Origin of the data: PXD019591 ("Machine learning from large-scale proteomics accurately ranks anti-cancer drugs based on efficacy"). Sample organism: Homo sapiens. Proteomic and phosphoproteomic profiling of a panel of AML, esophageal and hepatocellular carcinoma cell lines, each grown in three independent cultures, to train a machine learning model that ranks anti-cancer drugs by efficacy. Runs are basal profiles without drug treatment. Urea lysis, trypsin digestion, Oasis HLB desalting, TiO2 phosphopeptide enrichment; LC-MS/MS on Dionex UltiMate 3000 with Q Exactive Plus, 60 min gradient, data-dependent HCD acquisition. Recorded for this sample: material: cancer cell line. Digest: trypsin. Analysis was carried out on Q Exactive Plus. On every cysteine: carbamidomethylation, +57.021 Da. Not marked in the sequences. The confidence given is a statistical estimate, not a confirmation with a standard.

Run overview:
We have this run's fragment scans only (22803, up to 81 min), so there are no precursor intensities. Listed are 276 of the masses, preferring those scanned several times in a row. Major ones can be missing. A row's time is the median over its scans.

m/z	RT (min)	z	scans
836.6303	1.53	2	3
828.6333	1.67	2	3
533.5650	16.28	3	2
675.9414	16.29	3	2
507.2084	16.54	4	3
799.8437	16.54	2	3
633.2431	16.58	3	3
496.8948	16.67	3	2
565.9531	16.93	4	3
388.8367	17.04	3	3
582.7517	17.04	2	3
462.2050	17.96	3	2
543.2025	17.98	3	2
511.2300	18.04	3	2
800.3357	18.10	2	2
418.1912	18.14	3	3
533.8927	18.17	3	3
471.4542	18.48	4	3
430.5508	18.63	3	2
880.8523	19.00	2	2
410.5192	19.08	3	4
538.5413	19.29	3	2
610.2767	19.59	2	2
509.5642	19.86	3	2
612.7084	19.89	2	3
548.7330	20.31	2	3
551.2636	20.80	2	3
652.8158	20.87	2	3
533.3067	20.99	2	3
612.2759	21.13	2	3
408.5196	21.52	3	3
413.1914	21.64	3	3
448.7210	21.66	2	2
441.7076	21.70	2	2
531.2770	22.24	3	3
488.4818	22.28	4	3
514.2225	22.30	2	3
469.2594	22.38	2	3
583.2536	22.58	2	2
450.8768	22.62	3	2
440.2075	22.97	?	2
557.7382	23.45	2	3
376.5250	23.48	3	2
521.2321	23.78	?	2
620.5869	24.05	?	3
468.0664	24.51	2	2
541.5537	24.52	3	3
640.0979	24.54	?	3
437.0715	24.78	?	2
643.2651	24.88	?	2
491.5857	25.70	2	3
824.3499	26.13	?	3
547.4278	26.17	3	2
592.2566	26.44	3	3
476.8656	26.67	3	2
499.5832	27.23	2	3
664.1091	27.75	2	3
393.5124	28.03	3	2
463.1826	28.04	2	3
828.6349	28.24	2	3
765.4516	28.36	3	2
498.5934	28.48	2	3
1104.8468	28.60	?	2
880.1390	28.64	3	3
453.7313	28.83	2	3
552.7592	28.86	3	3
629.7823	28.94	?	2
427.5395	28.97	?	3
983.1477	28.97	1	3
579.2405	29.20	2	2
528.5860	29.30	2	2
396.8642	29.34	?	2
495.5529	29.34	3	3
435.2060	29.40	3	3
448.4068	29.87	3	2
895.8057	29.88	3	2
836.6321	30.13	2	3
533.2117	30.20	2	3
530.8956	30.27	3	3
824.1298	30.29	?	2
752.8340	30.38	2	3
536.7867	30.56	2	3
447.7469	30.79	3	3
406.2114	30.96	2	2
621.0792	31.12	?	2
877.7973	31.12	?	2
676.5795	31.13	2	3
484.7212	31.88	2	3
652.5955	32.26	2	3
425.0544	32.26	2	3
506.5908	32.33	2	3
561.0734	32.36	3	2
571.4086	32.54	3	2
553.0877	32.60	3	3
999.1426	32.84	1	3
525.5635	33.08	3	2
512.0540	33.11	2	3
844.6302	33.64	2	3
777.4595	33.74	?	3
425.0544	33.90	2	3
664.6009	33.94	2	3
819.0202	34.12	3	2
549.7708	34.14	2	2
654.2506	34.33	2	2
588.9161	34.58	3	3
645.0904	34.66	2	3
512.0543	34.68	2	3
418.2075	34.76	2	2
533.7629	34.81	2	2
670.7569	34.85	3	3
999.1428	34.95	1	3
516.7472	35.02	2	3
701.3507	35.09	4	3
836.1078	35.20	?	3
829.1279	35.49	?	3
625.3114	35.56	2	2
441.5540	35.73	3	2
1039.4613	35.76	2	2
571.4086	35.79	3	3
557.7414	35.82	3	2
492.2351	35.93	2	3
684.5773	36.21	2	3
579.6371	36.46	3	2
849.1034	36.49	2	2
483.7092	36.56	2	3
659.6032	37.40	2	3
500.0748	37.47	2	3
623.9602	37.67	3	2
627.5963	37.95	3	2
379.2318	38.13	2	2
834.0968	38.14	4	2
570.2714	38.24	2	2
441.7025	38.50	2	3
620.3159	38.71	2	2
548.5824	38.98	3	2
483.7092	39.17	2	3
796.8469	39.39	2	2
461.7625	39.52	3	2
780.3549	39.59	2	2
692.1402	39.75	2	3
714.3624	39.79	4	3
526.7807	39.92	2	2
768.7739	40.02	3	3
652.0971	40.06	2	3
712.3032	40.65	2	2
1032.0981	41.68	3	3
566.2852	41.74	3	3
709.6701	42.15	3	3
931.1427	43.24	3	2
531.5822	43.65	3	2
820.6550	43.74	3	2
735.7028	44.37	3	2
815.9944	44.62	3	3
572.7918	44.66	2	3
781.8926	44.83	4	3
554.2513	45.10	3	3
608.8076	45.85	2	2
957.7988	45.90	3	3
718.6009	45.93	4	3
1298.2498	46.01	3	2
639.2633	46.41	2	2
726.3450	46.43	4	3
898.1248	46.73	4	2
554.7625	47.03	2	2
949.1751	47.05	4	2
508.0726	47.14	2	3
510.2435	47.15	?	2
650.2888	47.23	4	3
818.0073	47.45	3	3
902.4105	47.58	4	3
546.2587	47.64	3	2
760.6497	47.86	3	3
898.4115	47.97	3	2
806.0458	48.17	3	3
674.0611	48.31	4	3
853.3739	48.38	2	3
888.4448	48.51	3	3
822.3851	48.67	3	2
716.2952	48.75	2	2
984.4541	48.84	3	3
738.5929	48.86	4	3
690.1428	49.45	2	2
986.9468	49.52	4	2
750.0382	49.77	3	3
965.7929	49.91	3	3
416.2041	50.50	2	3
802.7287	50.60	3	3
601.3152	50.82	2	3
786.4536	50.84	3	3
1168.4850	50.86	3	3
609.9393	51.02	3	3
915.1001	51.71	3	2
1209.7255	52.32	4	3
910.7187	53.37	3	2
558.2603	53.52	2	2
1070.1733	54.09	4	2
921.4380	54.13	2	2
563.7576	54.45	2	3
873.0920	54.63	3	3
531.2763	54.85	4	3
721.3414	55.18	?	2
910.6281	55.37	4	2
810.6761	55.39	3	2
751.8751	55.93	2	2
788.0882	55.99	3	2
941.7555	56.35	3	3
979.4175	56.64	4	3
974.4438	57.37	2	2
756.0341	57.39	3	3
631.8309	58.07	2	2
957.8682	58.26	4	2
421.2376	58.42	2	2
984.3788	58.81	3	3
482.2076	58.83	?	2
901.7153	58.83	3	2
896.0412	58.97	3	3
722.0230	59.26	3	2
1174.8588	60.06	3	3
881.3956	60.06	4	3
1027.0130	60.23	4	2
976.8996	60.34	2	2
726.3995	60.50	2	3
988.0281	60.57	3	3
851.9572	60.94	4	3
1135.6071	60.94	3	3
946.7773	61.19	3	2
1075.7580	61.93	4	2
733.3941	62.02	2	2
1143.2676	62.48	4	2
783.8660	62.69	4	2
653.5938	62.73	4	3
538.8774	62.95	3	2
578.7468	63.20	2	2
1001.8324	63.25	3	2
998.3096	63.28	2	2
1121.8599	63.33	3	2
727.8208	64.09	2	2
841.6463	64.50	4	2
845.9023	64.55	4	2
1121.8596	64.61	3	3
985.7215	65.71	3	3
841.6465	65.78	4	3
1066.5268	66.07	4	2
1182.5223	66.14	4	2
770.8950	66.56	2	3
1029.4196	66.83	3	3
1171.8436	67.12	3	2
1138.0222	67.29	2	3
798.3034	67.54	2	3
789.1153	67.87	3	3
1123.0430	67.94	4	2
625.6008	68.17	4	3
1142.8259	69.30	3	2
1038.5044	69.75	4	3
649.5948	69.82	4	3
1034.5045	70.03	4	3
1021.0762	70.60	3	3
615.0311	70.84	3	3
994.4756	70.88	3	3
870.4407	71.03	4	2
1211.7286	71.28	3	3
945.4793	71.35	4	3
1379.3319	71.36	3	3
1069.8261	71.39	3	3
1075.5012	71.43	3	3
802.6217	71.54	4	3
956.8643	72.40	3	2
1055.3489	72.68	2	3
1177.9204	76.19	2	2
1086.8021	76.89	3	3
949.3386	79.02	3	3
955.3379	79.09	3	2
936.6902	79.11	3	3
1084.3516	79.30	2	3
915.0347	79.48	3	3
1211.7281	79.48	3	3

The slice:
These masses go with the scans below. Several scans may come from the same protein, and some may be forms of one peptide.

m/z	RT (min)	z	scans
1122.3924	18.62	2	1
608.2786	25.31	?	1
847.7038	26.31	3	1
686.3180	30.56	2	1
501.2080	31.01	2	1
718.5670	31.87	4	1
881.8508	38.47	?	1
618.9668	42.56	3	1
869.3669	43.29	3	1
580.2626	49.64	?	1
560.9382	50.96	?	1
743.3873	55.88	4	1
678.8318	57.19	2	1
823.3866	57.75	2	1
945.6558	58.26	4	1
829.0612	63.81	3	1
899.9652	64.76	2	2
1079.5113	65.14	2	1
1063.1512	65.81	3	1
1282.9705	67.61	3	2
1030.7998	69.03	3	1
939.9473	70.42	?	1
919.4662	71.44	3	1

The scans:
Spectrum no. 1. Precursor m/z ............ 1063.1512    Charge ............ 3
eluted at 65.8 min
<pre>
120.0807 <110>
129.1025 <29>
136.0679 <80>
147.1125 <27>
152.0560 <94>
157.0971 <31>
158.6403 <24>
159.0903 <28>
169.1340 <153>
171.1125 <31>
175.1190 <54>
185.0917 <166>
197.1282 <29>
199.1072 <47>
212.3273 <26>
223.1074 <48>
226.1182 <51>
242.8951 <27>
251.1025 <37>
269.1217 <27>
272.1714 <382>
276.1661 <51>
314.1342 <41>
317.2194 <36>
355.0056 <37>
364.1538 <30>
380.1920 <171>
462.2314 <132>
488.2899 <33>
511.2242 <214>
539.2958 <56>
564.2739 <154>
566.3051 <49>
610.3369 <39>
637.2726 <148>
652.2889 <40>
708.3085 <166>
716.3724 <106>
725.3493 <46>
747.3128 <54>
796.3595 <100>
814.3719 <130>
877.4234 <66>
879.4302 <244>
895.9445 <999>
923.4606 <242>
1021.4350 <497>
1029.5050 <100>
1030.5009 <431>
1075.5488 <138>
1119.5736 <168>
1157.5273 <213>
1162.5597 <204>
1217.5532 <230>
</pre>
Peptide: SYPSPGPQPPGPSWTATFDPVPTDAPTS(+79.97)PR - 85% / other - 15%
Protein: Serine/threonine-protein phosphatase 6 regulatory subunit 1 (PPP6R1, Q9UPN7)
Ions assigned: Imm-F = 120.0807, internal PS-CO = 157.0971, Imm-W = 159.0903, internal PV-CO = 169.1340, internal PT-CO = 171.1125, y1 = 175.1190, internal PS = 185.0917, internal PV = 197.1282, internal PT = 199.1072, a2 = 223.1074, internal PQ = 226.1182, b2 = 251.1025, y2 = 272.1714, internal PTD = 314.1342, internal PGPQ = 380.1920, y9-H3PO4++ = 462.2314, y9++ = 511.2242, y5-H3PO4 = 539.2958, internal PSPGPQ = 564.2739, y6-H3PO4 = 610.3369, y5 = 637.2726, y6 = 708.3085, b8-H2O = 796.3595, b8 = 814.3719, y9-H3PO4 = 923.4606, y9 = 1021.4350, precursor-H3PO4+++ = 1030.5009, y11-H3PO4 = 1119.5736, b12 = 1162.5597, y11 = 1217.5532

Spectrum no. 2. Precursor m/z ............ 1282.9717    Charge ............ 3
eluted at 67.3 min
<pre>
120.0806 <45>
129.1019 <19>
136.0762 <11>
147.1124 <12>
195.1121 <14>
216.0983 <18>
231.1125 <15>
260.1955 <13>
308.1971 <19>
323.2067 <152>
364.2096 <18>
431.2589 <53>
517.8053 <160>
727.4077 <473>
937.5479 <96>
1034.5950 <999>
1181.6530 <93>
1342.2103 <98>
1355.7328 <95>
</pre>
Peptide: FTSSQTQSPTPPKPPS(+79.97)PSFELGLSSFPPLPGAAGNLK - 20% / FTSSQTQS(+79.97)PTPPKPPSPSFELGLSSFPPLPGAAGNLK - 15% / FTSSQTQSPT(+79.97)PPKPPSPSFELGLSSFPPLPGAAGNLK - 10% / other - 55%
Same sequence; the site is what is uncertain.
Protein: La-related protein 4B (LARP4B, Q92615), if the peptide is right
Ions assigned (top candidate): Imm-F = 120.0806, y1-H2O = 129.1019, y1 = 147.1124, internal PP = 195.1121, internal SQ = 216.0983, b2-H2O = 231.1125, y2 = 260.1955, internal PPL = 308.1971, internal PPK = 323.2067, y8++ = 364.2096, y4 = 431.2589, y11++ = 517.8053, y8 = 727.4077, y10 = 937.5479, y11 = 1034.5950, y12 = 1181.6530, y14 = 1355.7328

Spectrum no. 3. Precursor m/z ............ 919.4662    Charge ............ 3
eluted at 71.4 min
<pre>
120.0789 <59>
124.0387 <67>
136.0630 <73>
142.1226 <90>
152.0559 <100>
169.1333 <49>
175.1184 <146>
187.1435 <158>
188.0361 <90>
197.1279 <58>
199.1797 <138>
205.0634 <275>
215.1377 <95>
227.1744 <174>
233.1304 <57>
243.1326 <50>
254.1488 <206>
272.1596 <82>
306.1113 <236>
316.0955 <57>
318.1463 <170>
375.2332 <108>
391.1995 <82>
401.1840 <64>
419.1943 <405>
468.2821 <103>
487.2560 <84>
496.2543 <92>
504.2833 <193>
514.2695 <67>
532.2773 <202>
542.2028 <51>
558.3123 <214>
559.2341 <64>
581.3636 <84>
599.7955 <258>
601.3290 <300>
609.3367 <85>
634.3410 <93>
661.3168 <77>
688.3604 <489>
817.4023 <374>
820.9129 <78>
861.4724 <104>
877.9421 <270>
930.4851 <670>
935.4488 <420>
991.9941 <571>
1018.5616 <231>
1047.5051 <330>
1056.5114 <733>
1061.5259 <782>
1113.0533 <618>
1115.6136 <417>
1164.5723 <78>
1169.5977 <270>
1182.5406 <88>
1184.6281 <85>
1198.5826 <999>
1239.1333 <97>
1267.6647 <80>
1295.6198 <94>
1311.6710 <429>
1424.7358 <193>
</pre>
Peptide: ITGM(+15.99)LLEIDNSELLHMLESPESLR - 99%
Protein: Polyadenylate-binding protein 1 (PABPC1, P11940) (or a close relative)
Ions assigned: y1 = 175.1184, a2 = 187.1435, b2-H2O = 197.1279, internal LL-CO = 199.1797, internal GM(+15.99) = 205.0634, b2 = 215.1377, internal LL = 227.1744, internal LE = 243.1326, b3-H2O = 254.1488, b3 = 272.1596, internal TGM(+15.99) = 306.1113, internal GM(+15.99)L = 318.1463, y3 = 375.2332, a4 = 391.1995, b4-H2O = 401.1840, b4 = 419.1943, b5-CH4SO = 468.2821, a5 = 504.2833, b5-H2O = 514.2695, b5 = 532.2773, b6-CH4SO = 581.3636, y10++ = 599.7955, y5 = 601.3290, y6 = 688.3604, y7 = 817.4023, y14++ = 820.9129, y15++ = 877.9421, y8 = 930.4851, y16++ = 935.4488, y17++ = 991.9941, y18-H2O++ = 1047.5051, y18++ = 1056.5114, y9 = 1061.5259, y19++ = 1113.0533, y20++ = 1169.5977, y10 = 1198.5826, y11 = 1311.6710

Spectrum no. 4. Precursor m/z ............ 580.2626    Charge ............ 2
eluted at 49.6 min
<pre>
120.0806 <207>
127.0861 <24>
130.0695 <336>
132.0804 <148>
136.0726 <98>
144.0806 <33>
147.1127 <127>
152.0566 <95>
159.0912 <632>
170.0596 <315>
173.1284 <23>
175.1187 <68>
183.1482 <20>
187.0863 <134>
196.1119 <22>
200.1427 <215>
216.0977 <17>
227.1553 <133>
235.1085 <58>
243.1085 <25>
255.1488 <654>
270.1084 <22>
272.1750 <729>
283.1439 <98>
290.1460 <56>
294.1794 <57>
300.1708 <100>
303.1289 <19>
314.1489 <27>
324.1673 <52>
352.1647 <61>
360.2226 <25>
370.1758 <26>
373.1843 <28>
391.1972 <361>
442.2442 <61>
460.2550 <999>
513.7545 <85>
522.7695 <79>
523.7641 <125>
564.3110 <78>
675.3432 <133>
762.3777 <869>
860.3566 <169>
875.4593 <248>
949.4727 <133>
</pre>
Peptide: WLSSQPS(+79.97)FK - 90% / WLSS(+79.97)QPSFK - 5%
Same sequence; the site is what is uncertain.
Protein: Cyclin-T1 (CCNT1, O60563)
Ions assigned (top candidate): Imm-F = 120.0806, y1 = 147.1127, Imm-W = 159.0912, internal SQ = 216.0977, a2 = 272.1750, y2 = 294.1794, b2 = 300.1708, internal SSQ = 303.1289, y4-H3PO4 = 460.2550, y6-H3PO4 = 675.3432, y7-H3PO4 = 762.3777, y7 = 860.3566, y8-H3PO4 = 875.4593

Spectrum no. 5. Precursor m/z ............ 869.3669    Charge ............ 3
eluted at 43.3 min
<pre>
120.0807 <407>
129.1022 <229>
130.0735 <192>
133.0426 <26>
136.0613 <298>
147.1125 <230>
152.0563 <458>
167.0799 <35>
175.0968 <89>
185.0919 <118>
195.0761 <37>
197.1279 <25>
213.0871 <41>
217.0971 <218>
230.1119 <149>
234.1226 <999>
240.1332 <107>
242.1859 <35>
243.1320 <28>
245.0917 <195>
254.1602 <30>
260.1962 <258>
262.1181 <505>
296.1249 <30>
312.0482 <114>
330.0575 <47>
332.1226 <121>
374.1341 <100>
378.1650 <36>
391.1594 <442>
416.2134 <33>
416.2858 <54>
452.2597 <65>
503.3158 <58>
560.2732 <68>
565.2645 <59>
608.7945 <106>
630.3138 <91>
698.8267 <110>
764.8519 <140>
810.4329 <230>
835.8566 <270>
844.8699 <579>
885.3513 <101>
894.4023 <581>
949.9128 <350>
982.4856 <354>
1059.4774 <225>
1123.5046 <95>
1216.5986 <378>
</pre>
Peptide: NFETTQVCNES(+79.97)PHGDGYSSGVIK - 99%
Protein: Uncharacterized protein KIAA0232 (KIAA0232, Q92628)
Ions assigned: Imm-F = 120.0807, y1-H2O = 129.1022, Imm-C(cam) = 133.0426, y1 = 147.1125, internal TQ = 230.1119, a2 = 234.1226, y2-H2O = 242.1859, b2-NH3 = 245.0917, y2 = 260.1962, b2 = 262.1181, b3-NH3 = 374.1341, internal FET = 378.1650, b3 = 391.1594, y4 = 416.2858, y5 = 503.3158, y11++ = 560.2732, y12++ = 608.7945, y15-H3PO4++ = 764.8519, y8 = 810.4329, y16-H3PO4++ = 844.8699, y16-NH3++ = 885.3513, y17-H3PO4++ = 894.4023, y10 = 982.4856, y20-H3PO4++ = 1059.4774, y12 = 1216.5986

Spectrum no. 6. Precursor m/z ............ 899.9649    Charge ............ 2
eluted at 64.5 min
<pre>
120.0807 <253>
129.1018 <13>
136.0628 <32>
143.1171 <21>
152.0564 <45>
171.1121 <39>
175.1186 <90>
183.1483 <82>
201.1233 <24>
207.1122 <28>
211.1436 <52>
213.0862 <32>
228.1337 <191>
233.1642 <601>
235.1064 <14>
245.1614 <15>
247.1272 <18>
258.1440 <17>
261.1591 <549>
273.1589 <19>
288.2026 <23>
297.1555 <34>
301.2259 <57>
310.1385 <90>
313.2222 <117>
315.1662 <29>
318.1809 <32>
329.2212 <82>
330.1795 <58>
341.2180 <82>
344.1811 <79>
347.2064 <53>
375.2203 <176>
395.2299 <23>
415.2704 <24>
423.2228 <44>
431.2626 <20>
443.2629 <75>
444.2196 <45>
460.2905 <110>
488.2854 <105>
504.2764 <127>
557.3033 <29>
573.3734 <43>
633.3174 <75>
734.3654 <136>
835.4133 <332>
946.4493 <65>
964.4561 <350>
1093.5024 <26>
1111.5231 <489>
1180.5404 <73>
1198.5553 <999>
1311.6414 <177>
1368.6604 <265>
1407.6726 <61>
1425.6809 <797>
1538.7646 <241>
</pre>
Peptide: LFIGGLSFETTEESLR - 99%
Protein: Heterogeneous nuclear ribonucleoproteins A2/B1 (HNRNPA2B1, P22626)
Ions assigned: Imm-F = 120.0807, internal IG-CO = 143.1171, internal IG = 171.1121, y1 = 175.1186, internal LS = 201.1233, internal SF-CO = 207.1122, internal IGG = 228.1337, a2 = 233.1642, internal SF = 235.1064, internal GLS = 258.1440, b2 = 261.1591, y2 = 288.2026, internal GGLS = 315.1662, internal FIG = 318.1809, internal IGGL = 341.2180, b4 = 431.2626, a5 = 460.2905, b5 = 488.2854, y4 = 504.2764, y5 = 633.3174, y6 = 734.3654, y7 = 835.4133, y8-H2O = 946.4493, y8 = 964.4561, y9 = 1111.5231, y10-H2O = 1180.5404, y10 = 1198.5553, y11 = 1311.6414, y12 = 1368.6604, y13-H2O = 1407.6726, y13 = 1425.6809, y14 = 1538.7646

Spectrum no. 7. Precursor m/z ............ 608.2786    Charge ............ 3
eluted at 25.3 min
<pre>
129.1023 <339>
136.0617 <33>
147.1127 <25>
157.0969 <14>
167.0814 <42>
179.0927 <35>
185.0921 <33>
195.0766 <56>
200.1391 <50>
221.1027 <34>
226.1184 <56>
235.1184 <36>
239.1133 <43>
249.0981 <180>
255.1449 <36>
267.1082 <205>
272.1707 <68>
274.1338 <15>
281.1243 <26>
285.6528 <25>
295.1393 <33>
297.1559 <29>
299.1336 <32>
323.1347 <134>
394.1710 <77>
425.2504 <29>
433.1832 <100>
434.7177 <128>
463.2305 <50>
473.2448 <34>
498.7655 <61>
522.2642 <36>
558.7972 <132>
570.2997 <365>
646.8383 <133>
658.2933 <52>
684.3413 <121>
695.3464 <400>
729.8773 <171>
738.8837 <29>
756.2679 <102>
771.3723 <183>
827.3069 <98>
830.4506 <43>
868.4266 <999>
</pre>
Peptide: (+42.01)-SHPS(+79.97)PQAKPSNPSNPR - 98%
Protein: Peptidyl-prolyl cis-trans isomerase D (PPID, Q08752)
Ions assigned: internal PS-CO = 157.0969, internal PS-H2O = 167.0814, internal PS = 185.0921, internal AK = 200.1391, internal PQ = 226.1184, internal HP = 235.1184, a2 = 239.1133, b2-H2O = 249.0981, y2-NH3 = 255.1449, b2 = 267.1082, y2 = 272.1707, internal PSN-H2O = 281.1243, y5++ = 285.6528, internal PQA = 297.1559, internal PSN = 299.1336, internal PQAK = 425.2504, b4-H3PO4 = 433.1832, y8++ = 434.7177, y4 = 473.2448, y9++ = 498.7655, y5 = 570.2997, y12++ = 646.8383, b6-H3PO4 = 658.2933, y6 = 684.3413, y14-H3PO4++ = 729.8773, b6 = 756.2679, y7 = 771.3723, b7 = 827.3069, y8 = 868.4266

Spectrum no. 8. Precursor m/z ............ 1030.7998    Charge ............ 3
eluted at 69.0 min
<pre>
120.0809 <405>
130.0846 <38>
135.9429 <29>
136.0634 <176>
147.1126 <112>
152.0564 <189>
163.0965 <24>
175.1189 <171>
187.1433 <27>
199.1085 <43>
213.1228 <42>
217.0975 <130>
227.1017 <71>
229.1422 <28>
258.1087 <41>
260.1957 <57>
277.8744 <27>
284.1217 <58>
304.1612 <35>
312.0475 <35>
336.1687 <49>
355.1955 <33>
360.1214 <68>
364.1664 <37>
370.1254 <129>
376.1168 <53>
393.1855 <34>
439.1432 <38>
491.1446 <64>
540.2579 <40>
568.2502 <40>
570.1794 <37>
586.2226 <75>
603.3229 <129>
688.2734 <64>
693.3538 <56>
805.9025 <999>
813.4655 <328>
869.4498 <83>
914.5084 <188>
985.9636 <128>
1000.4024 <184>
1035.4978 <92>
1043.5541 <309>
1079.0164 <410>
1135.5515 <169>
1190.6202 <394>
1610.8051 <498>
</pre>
Peptide: FS(+79.97)FSGNTLVSSSADPEGHFETPIWIER - 70% / FSFS(+79.97)GNTLVSSSADPEGHFETPIWIER - 25%
Same sequence; the site is what is uncertain.
Protein: Neutral alpha-glucosidase AB (GANAB, Q14697)
Ions assigned (top candidate): Imm-F = 120.0809, y1 = 175.1189, internal TP = 199.1085, b2-H3PO4 = 217.0975, internal PE = 227.1017, internal ADP = 284.1217, y2 = 304.1612, b3-H3PO4 = 364.1664, internal PEGHF = 568.2502, y4 = 603.3229, y13++ = 805.9025, y6 = 813.4655, y7 = 914.5084, y17++ = 985.9636, y8 = 1043.5541, y19++ = 1079.0164, y20++ = 1135.5515, y9 = 1190.6202, y13 = 1610.8051

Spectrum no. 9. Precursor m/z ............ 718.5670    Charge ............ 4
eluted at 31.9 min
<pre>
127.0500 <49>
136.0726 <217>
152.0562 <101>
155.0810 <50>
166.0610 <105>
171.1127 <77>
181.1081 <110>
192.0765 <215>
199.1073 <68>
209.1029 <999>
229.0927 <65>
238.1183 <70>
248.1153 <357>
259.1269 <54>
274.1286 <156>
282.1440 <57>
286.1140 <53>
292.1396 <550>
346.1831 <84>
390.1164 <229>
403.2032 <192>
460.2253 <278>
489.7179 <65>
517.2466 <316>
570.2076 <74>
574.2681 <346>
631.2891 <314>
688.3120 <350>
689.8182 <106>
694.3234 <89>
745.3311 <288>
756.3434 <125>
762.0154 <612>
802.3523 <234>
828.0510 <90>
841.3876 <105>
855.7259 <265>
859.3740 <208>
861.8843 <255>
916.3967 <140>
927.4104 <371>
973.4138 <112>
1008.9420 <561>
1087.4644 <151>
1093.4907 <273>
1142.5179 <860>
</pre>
Peptide: AHT(+79.97)PTPGIYMGRPTHSGGGGGGGGGGGGGGGGR - 99%
Protein: Transformer-2 protein homolog alpha (TRA2A, Q13595)
Ions assigned: internal PG = 155.0810, internal GI = 171.1127, a2 = 181.1081, internal PT = 199.1073, b2 = 209.1029, internal GGGG = 229.0927, y7++ = 259.1269, b3-H3PO4 = 292.1396, y4 = 346.1831, b3 = 390.1164, y5 = 403.2032, y6 = 460.2253, y7 = 517.2466, b5-H2O = 570.2076, y8 = 574.2681, y9 = 631.2891, y10 = 688.3120, y11 = 745.3311, y28+++ = 762.0154, y12 = 802.3523, y30+++ = 828.0510, y13 = 859.3740, y23++ = 861.8843, y14 = 916.3967, y24++ = 927.4104, y15 = 973.4138, y25++ = 1008.9420, y17 = 1087.4644, y28++ = 1142.5179

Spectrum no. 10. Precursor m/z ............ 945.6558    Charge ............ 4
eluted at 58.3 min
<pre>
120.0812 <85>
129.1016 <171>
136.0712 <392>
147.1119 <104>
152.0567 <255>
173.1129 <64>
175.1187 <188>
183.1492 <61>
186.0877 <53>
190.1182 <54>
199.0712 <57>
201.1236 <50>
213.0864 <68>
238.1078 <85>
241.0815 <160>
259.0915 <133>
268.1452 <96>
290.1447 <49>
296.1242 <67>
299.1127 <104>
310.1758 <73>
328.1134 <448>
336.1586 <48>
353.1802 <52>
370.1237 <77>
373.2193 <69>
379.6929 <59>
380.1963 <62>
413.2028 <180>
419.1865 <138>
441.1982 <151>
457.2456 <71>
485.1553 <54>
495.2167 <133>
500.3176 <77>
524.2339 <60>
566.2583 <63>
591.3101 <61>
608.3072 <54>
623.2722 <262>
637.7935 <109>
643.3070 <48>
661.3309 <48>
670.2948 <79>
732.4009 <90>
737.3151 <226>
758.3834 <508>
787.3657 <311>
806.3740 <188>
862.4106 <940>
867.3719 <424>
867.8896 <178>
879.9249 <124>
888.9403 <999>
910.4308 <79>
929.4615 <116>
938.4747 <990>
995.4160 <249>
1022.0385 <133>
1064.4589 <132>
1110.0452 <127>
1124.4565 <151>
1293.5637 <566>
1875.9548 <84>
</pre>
Peptide: IDHELQELLIDRGEDVPS(+79.97)EEEEEEENGFEDR - 90%
Protein: RNA-binding protein NOB1 (NOB1, Q9ULX3)
Ions assigned: Imm-F = 120.0812, y1 = 175.1187, a2 = 201.1236, y2 = 290.1447, y3 = 419.1865, internal EDVP = 441.1982, b4 = 495.2167, y4 = 566.2583, b5 = 608.3072, y5 = 623.2722, y6 = 737.3151, b13-NH3++ = 758.3834, b15-H2O++ = 879.9249, b15++ = 888.9403, b16-H2O++ = 929.4615, b16++ = 938.4747, y8 = 995.4160, y9 = 1124.4565, b16 = 1875.9548

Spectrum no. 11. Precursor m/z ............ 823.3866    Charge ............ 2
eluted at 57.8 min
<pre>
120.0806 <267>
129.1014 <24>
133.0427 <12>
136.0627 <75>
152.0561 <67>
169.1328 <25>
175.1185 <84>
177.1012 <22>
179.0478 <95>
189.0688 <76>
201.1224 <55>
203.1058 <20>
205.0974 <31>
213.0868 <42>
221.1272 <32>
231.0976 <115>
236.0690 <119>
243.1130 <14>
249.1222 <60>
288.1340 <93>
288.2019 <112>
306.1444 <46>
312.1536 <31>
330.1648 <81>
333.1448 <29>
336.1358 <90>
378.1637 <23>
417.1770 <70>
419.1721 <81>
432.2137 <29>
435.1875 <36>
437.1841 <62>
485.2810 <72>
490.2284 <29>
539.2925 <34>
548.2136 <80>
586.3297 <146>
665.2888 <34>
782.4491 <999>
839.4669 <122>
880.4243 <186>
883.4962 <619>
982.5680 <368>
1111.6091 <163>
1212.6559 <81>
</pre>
Peptide: MGFTEVTPVTGAS(+79.97)LR - 95%
Protein: Double-stranded RNA-specific adenosine deaminase (ADAR, P55265)
Ions assigned: Imm-F = 120.0806, y1 = 175.1185, internal GF-CO = 177.1012, b2 = 189.0688, internal VT = 201.1224, internal GF = 205.0974, internal TE-H2O = 213.0868, internal FT-CO = 221.1272, internal TE = 231.0976, internal FT = 249.1222, internal GFT-H2O = 288.1340, y2 = 288.2019, internal GFT = 306.1444, internal TEV-H2O = 312.1536, internal TEV = 330.1648, b3 = 336.1358, internal FTE = 378.1637, b4-H2O = 419.1721, internal GFTE = 435.1875, b4 = 437.1841, y5-H3PO4 = 485.2810, b5-H2O = 548.2136, y6-H3PO4 = 586.3297, b6 = 665.2888, y8-H3PO4 = 782.4491, y8 = 880.4243, y9-H3PO4 = 883.4962, y10-H3PO4 = 982.5680, y11-H3PO4 = 1111.6091, y12-H3PO4 = 1212.6559

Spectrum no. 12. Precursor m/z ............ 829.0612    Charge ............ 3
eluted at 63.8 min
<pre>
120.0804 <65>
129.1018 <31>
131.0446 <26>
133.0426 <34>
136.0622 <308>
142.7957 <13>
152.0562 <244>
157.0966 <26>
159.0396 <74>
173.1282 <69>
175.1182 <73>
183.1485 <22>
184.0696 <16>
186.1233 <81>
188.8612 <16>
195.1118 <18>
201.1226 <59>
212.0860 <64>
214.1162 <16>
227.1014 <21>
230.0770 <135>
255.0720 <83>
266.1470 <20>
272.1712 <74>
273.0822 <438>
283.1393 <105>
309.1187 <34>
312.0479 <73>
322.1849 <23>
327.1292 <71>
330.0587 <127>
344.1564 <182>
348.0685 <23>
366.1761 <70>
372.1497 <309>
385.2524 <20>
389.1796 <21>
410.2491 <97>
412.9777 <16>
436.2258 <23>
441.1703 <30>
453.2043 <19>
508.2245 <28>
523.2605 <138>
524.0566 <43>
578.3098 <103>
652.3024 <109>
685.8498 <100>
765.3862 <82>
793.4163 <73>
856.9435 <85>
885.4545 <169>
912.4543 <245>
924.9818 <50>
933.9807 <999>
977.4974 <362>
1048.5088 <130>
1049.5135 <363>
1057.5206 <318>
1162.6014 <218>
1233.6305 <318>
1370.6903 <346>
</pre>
Peptide: (+43.01)-DNVCSPGGATIHALHFLESGGFR - 90%
Protein: Pyrroline-5-carboxylate reductase 2 (PYCR2, Q96C36)
Ions assigned: Imm-F = 120.0804, a1 = 131.0446, Imm-C(cam) = 133.0426, b1 = 159.0396, y1 = 175.1182, internal NV-CO = 186.1233, internal NV = 214.1162, b2-H2O = 255.0720, b2 = 273.0822, internal PGGA = 283.1393, y2 = 322.1849, a3 = 344.1564, b3 = 372.1497, y4 = 436.2258, y5 = 523.2605, y6 = 652.3024, y12++ = 685.8498, y7 = 765.3862, y16++ = 856.9435, y17++ = 885.4545, y8 = 912.4543, y18-H2O++ = 924.9818, y18++ = 933.9807, y19++ = 977.4974, y20-H2O++ = 1048.5088, y9 = 1049.5135, y20++ = 1057.5206, y10 = 1162.6014, y11 = 1233.6305, y12 = 1370.6903

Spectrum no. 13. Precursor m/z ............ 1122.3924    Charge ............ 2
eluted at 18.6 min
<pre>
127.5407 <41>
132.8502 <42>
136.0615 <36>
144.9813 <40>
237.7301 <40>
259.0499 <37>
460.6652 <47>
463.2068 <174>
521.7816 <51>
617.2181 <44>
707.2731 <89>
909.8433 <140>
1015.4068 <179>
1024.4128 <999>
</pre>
Peptide: TKS(+79.97)DES(+79.97)GEEKNGDEDCQR - 25% / T(+79.97)KS(+79.97)DESGEEKNGDEDCQR - 15% / T(+79.97)KSDES(+79.97)GEEKNGDEDCQR - 15% / other - 45%
Same sequence; the site is what is uncertain.
Protein: La-related protein 1 (LARP1, Q6PKG0), if the peptide is right
Ions assigned (top candidate): y3 = 463.2068, b10-H2O++ = 617.2181, y5 = 707.2731

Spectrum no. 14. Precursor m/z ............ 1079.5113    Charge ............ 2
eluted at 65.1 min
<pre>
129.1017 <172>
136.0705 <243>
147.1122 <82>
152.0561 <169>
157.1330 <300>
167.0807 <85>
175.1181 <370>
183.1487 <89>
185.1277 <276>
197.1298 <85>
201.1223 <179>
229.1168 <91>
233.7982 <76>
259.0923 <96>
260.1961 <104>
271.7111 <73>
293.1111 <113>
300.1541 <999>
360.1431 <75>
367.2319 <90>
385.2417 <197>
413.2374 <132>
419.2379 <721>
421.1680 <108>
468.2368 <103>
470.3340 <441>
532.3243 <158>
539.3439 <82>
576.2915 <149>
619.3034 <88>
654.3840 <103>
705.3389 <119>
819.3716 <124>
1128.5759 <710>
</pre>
Peptide: AIDIYEQVGTNAMDS(+79.97)PLLK - 98%
Protein: Alpha-soluble NSF attachment protein (NAPA, P54920)
Ions assigned: y1-H2O = 129.1017, y1 = 147.1122, a2 = 157.1330, b2 = 185.1277, internal ID-CO = 201.1223, internal ID = 229.1168, y2 = 260.1961, internal YE = 293.1111, b3 = 300.1541, a4 = 385.2417, b4 = 413.2374, internal YEQ = 421.1680, y4 = 470.3340, y6-H3PO4 = 654.3840, b6 = 705.3389, y11-H3PO4 = 1128.5759

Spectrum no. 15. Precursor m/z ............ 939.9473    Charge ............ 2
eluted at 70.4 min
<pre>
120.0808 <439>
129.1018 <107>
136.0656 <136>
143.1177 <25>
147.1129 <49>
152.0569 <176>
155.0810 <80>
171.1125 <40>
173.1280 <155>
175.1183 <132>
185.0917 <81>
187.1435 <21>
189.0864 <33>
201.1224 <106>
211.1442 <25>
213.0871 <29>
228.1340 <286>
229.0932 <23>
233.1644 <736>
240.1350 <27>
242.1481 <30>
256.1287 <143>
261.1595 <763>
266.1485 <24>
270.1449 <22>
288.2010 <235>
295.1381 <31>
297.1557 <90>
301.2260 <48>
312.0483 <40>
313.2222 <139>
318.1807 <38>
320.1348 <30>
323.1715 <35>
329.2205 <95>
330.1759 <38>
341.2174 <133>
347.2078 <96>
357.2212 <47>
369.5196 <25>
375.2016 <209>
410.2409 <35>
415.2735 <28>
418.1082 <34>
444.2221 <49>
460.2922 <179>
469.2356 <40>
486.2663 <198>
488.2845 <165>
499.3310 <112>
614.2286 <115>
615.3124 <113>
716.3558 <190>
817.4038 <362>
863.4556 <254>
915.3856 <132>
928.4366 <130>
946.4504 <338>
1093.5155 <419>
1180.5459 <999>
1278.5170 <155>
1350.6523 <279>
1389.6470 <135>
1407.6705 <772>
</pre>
Compared with scan 6, the neutral mass is about 79.96 Da heavier. The peaks in common include scan 6's b2, b5, y1 and y2. Moved by the same mass: that scan's y7 to 915.3856, y10 to 1278.5170.
Peptide: LFIGGLSFETTEES(+79.97)LR - 99%
Protein: Heterogeneous nuclear ribonucleoproteins A2/B1 (HNRNPA2B1, P22626)
Ions assigned: Imm-F = 120.0808, internal IG-CO = 143.1177, internal IG = 171.1125, internal LS-CO = 173.1280, y1 = 175.1183, internal LS = 201.1224, internal IGG = 228.1340, a2 = 233.1644, b2 = 261.1595, y2 = 288.2010, internal FIG = 318.1807, internal IGGL = 341.2174, y3-H3PO4 = 357.2212, internal FIGG = 375.2016, a5 = 460.2922, y4-H3PO4 = 486.2663, b5 = 488.2845, y5-H3PO4 = 615.3124, y6-H3PO4 = 716.3558, y7-H3PO4 = 817.4038, y7 = 915.3856, y8-H3PO4 = 946.4504, y9-H3PO4 = 1093.5155, y10-H3PO4 = 1180.5459, y10 = 1278.5170, y12-H3PO4 = 1350.6523, y13-H3PO4 = 1407.6705

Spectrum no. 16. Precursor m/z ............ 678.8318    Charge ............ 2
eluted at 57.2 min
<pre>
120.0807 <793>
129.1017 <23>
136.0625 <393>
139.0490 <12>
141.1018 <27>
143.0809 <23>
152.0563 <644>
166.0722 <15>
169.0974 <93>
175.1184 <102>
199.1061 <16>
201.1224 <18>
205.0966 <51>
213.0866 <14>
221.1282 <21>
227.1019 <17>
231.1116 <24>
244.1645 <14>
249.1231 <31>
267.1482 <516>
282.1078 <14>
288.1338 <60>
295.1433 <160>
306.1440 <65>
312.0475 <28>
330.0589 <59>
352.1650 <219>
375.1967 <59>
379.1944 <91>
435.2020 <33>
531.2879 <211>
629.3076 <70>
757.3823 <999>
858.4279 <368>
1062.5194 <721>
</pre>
Peptide: unknown

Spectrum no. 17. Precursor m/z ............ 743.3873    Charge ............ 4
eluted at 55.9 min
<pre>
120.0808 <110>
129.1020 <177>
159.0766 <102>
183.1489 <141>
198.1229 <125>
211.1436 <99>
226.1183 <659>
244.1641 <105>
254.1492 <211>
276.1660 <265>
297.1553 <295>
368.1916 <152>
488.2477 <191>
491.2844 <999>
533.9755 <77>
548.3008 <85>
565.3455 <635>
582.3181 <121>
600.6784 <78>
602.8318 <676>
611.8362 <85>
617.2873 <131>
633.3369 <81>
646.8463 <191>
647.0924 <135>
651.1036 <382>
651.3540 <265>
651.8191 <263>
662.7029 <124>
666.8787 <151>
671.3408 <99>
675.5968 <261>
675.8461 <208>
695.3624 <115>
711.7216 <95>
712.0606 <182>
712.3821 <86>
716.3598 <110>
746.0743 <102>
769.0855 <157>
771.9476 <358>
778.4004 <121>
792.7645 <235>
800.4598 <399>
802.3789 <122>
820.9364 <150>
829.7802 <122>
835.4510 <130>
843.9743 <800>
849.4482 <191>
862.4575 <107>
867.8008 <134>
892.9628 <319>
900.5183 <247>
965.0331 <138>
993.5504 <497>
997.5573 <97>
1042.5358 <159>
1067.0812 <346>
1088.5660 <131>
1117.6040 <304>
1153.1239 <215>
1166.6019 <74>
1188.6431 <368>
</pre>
Peptide: ASLPQAATFGELSGPLKPGS(+79.97)PYRPPVPR - 99%
Protein: Genetic suppressor element 1 (GSE1, Q14687)
Ions assigned: Imm-F = 120.0808, b2 = 159.0766, internal LP-CO = 183.1489, internal PQ-CO = 198.1229, internal LP = 211.1436, internal PQ = 226.1183, a3 = 244.1641, b3-H2O = 254.1492, internal PQA = 297.1553, internal PQAA = 368.1916, y8++ = 491.2844, y5 = 565.3455, y11-H3PO4++ = 602.8318, y17+++ = 633.3369, y11++ = 651.8191, y12-H3PO4++ = 666.8787, y25++++ = 675.5968, y25++++ iso1 = 675.8461, y19+++ = 695.3624, y14-H3PO4++ = 771.9476, y15-H3PO4++ = 800.4598, y14++ = 820.9364, y16-H3PO4++ = 843.9743, y15++ = 849.4482, y16++ = 892.9628, y17-H3PO4++ = 900.5183, y18-H3PO4++ = 965.0331, y19-H3PO4++ = 993.5504, y19++ = 1042.5358, y20-H3PO4++ = 1067.0812, y21-H3PO4++ = 1117.6040, y22-H3PO4++ = 1153.1239, y21++ = 1166.6019, y23-H3PO4++ = 1188.6431

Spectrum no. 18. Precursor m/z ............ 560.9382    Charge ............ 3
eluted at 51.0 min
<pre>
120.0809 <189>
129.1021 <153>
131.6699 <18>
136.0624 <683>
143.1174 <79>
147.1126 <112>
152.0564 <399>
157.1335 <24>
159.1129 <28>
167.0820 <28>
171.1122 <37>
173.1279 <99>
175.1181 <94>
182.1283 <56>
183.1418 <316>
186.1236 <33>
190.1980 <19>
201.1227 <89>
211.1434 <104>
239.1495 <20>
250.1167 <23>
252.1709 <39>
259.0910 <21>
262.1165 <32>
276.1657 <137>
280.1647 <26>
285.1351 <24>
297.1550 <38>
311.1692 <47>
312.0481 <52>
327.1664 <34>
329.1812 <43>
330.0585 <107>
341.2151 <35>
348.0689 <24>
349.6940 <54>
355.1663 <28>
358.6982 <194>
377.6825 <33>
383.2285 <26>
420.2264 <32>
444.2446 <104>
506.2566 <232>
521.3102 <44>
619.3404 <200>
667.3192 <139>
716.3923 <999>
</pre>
Peptide: LSQMQS(+79.97)PIPLTETR - 99%
Protein: Cytoplasmic tRNA 2-thiolation protein 2 (CTU2, Q2VPK5)
Ions assigned: a2 = 173.1279, y1 = 175.1181, b2 = 201.1227, internal PI = 211.1434, y2 = 276.1657, b3-H2O = 311.1692, b3 = 329.1812, y6-H2O++ = 349.6940, y6++ = 358.6982, y4 = 506.2566, y5 = 619.3404, y6 = 716.3923

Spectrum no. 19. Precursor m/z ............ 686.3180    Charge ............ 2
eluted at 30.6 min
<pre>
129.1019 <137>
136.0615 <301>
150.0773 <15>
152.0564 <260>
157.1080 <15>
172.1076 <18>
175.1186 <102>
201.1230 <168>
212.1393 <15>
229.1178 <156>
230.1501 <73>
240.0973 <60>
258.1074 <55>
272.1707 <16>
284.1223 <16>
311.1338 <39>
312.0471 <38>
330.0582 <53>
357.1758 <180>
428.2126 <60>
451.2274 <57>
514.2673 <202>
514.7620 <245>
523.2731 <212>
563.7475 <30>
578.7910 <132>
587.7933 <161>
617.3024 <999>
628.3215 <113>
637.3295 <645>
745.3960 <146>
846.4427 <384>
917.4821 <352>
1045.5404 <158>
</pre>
Peptide: VEQATKPS(+79.97)FER - 99%
Protein: RNA binding motif protein, X-linked-like-1 (RBMXL1, Q96E39)
Ions assigned: y1-H2O = 157.1080, y1 = 175.1186, a2 = 201.1230, internal TK-H2O = 212.1393, b2 = 229.1178, internal TK = 230.1501, internal EQ-H2O = 240.0973, internal EQ = 258.1074, b3 = 357.1758, b4 = 428.2126, y3 = 451.2274, y9-H3PO4++ = 523.2731, y9-NH3++ = 563.7475, y10-H3PO4++ = 587.7933, y5-H3PO4 = 617.3024, precursor-H3PO4++ = 637.3295, y6-H3PO4 = 745.3960, y7-H3PO4 = 846.4427, y8-H3PO4 = 917.4821, y9-H3PO4 = 1045.5404

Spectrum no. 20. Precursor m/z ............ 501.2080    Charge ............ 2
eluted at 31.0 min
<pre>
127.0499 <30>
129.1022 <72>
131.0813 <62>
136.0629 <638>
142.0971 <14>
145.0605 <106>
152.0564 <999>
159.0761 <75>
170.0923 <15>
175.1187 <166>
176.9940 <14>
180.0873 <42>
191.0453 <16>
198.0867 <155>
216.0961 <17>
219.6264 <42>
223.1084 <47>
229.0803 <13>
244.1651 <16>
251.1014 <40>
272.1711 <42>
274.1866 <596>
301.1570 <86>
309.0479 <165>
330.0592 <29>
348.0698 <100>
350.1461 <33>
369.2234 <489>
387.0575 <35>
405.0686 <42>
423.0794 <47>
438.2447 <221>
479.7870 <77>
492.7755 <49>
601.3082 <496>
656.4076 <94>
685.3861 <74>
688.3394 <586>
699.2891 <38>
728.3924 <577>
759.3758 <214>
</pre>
Peptide: GSASYS(+79.97)PPR - 99%
Protein: Protein POLR1D, isoform 2 (POLR1D, P0DPB5)
Ions assigned: b2-H2O = 127.0499, internal SA-CO = 131.0813, b2 = 145.0605, internal SA = 159.0761, y1 = 175.1187, b3-H2O = 198.0867, b3 = 216.0961, y4-H3PO4++ = 219.6264, internal SY-CO = 223.1084, internal SY = 251.1014, y2 = 272.1711, y5-H3PO4++ = 301.1570, y5++ = 350.1461, y3 = 369.2234, y4-H3PO4 = 438.2447, y5-H3PO4 = 601.3082, y6-H3PO4 = 688.3394, y5 = 699.2891, y7-H3PO4 = 759.3758

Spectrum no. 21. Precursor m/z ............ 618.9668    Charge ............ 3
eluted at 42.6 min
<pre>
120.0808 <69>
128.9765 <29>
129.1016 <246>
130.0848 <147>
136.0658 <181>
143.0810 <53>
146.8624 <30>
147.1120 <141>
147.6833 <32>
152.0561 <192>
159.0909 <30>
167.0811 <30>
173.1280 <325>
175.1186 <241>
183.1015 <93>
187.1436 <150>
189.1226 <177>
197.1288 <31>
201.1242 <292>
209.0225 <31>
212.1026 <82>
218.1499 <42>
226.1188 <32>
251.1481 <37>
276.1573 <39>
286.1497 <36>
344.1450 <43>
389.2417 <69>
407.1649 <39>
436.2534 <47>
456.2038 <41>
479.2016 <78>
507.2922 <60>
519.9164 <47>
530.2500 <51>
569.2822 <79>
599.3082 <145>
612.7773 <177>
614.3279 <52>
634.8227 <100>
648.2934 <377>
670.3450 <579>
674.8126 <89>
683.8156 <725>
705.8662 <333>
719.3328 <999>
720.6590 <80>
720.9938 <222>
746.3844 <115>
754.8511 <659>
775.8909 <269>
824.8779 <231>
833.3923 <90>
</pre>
Peptide: GSQHS(+79.97)PTRPPVAAAAASLG - 80% / GS(+79.97)QHSPTRPPVAAAAASLG - 10%
Same sequence; the site is what is uncertain.
Protein: Glucocorticoid-induced transcript 1 protein (GLCCI1, Q86VQ1)
Ions assigned (top candidate): internal AA = 143.0810, internal SL-CO = 173.1280, y2 = 189.1226, internal PV = 197.1288, internal SL = 201.1242, y3 = 276.1573, internal PPVAA = 436.2534, b5-H3PO4 = 479.2016, internal PPVAAA = 507.2922, b12-H3PO4++ = 599.3082, b11++ = 612.7773, b13-H3PO4++ = 634.8227, b12++ = 648.2934, b14-H3PO4++ = 670.3450, b13-H2O++ = 674.8126, b13++ = 683.8156, b15-H3PO4++ = 705.8662, b14++ = 719.3328, b15++ = 754.8511, b17-H2O++ = 824.8779, b8-H3PO4 = 833.3923

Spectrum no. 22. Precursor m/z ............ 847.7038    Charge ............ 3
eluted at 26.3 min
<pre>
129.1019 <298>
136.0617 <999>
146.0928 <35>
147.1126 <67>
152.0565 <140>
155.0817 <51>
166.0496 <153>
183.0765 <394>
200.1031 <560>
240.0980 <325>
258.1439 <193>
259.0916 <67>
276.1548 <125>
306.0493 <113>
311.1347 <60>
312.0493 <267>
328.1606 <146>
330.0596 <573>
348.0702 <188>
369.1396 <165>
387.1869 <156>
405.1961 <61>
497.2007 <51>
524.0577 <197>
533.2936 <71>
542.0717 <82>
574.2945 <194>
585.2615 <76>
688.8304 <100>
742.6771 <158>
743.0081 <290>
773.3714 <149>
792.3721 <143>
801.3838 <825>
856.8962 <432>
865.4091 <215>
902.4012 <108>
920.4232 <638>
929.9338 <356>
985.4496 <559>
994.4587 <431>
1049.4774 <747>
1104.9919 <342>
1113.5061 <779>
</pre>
Peptide: AQQQEEQGS(+79.97)VNDVKEEEKEEK - 99%
Protein: Ribosomal biogenesis protein LAS1L (LAS1L, Q9Y4W2)
Ions assigned: y1-H2O = 129.1019, y1 = 147.1126, b2-NH3 = 183.0765, b2 = 200.1031, y2-H2O = 258.1439, internal EE = 259.0916, y2 = 276.1548, b3-NH3 = 311.1347, b3 = 328.1606, y3-H2O = 387.1869, y3 = 405.1961, y4 = 533.2936, y9++ = 574.2945, b5 = 585.2615, y11++ = 688.8304, y6-H2O = 773.3714, y14-H3PO4++ = 801.3838, y15-H3PO4++ = 865.4091, y7-H2O = 902.4012, y7 = 920.4232, y16-H3PO4++ = 929.9338, y17-H3PO4++ = 994.4587

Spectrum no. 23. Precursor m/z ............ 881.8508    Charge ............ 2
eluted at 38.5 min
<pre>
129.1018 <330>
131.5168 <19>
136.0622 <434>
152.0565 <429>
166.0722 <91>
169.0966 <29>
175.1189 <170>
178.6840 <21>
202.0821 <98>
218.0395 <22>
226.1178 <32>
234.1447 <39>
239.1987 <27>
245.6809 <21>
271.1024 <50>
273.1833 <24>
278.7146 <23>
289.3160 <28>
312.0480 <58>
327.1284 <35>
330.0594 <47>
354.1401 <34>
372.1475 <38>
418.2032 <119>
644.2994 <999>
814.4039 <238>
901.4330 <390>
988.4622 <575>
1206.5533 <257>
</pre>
Peptide: SNS(+79.97)TSSMSSGLPEQDR - 55% / SNSTS(+79.97)SMSSGLPEQDR - 30% / SNST(+79.97)SSMSSGLPEQDR - 10%
Same sequence; the site is what is uncertain.
Protein: Tyrosine-protein kinase ABL2 (ABL2, P42684)
Ions assigned (top candidate): y1 = 175.1189, b2 = 202.0821, b3-H3PO4 = 271.1024, b4-H3PO4 = 372.1475, y3 = 418.2032, y5 = 644.2994, y7 = 814.4039, y8 = 901.4330, y9 = 988.4622

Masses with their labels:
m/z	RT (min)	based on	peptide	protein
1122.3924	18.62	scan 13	TKS(+79.97)DES(+79.97)GEEKNGDEDCQR (only a guess)	LARP1, if the peptide is right
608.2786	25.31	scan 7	(+42.01)-SHPS(+79.97)PQAKPSNPSNPR	PPID
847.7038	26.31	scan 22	AQQQEEQGS(+79.97)VNDVKEEEKEEK	LAS1L
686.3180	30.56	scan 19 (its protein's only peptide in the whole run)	VEQATKPS(+79.97)FER	RBMXL1 (rests on one peptide)
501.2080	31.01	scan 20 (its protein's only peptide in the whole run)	GSASYS(+79.97)PPR	POLR1D (rests on one peptide)
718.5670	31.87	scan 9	AHT(+79.97)PTPGIYMGRPTHSGGGGGGGGGGGGGGGGR	TRA2A
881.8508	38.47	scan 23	SNS(+79.97)TSSMSSGLPEQDR (site uncertain)	ABL2
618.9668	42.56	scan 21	GSQHS(+79.97)PTRPPVAAAAASLG (site uncertain)	GLCCI1
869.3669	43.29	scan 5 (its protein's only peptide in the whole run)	NFETTQVCNES(+79.97)PHGDGYSSGVIK	KIAA0232 (rests on one peptide)
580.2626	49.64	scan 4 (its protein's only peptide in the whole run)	WLSSQPS(+79.97)FK (site uncertain)	CCNT1 (rests on one peptide)
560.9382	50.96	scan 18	LSQMQS(+79.97)PIPLTETR	CTU2
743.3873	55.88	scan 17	ASLPQAATFGELSGPLKPGS(+79.97)PYRPPVPR	GSE1
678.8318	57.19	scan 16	unassigned	-
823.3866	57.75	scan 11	MGFTEVTPVTGAS(+79.97)LR	ADAR
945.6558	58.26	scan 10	IDHELQELLIDRGEDVPS(+79.97)EEEEEEENGFEDR	NOB1
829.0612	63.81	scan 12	(+43.01)-DNVCSPGGATIHALHFLESGGFR	PYCR2
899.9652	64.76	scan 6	LFIGGLSFETTEESLR	HNRNPA2B1
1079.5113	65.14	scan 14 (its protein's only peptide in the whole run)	AIDIYEQVGTNAMDS(+79.97)PLLK	NAPA (rests on one peptide)
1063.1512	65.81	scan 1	SYPSPGPQPPGPSWTATFDPVPTDAPTS(+79.97)PR	PPP6R1
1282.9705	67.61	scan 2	FTSSQTQSPTPPKPPS(+79.97)PSFELGLSSFPPLPGAAGNLK (only a guess)	LARP4B, if the peptide is right
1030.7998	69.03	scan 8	FS(+79.97)FSGNTLVSSSADPEGHFETPIWIER (site uncertain)	GANAB
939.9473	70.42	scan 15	LFIGGLSFETTEES(+79.97)LR	HNRNPA2B1
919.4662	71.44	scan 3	ITGM(+15.99)LLEIDNSELLHMLESPESLR	PABPC1 (or a close relative)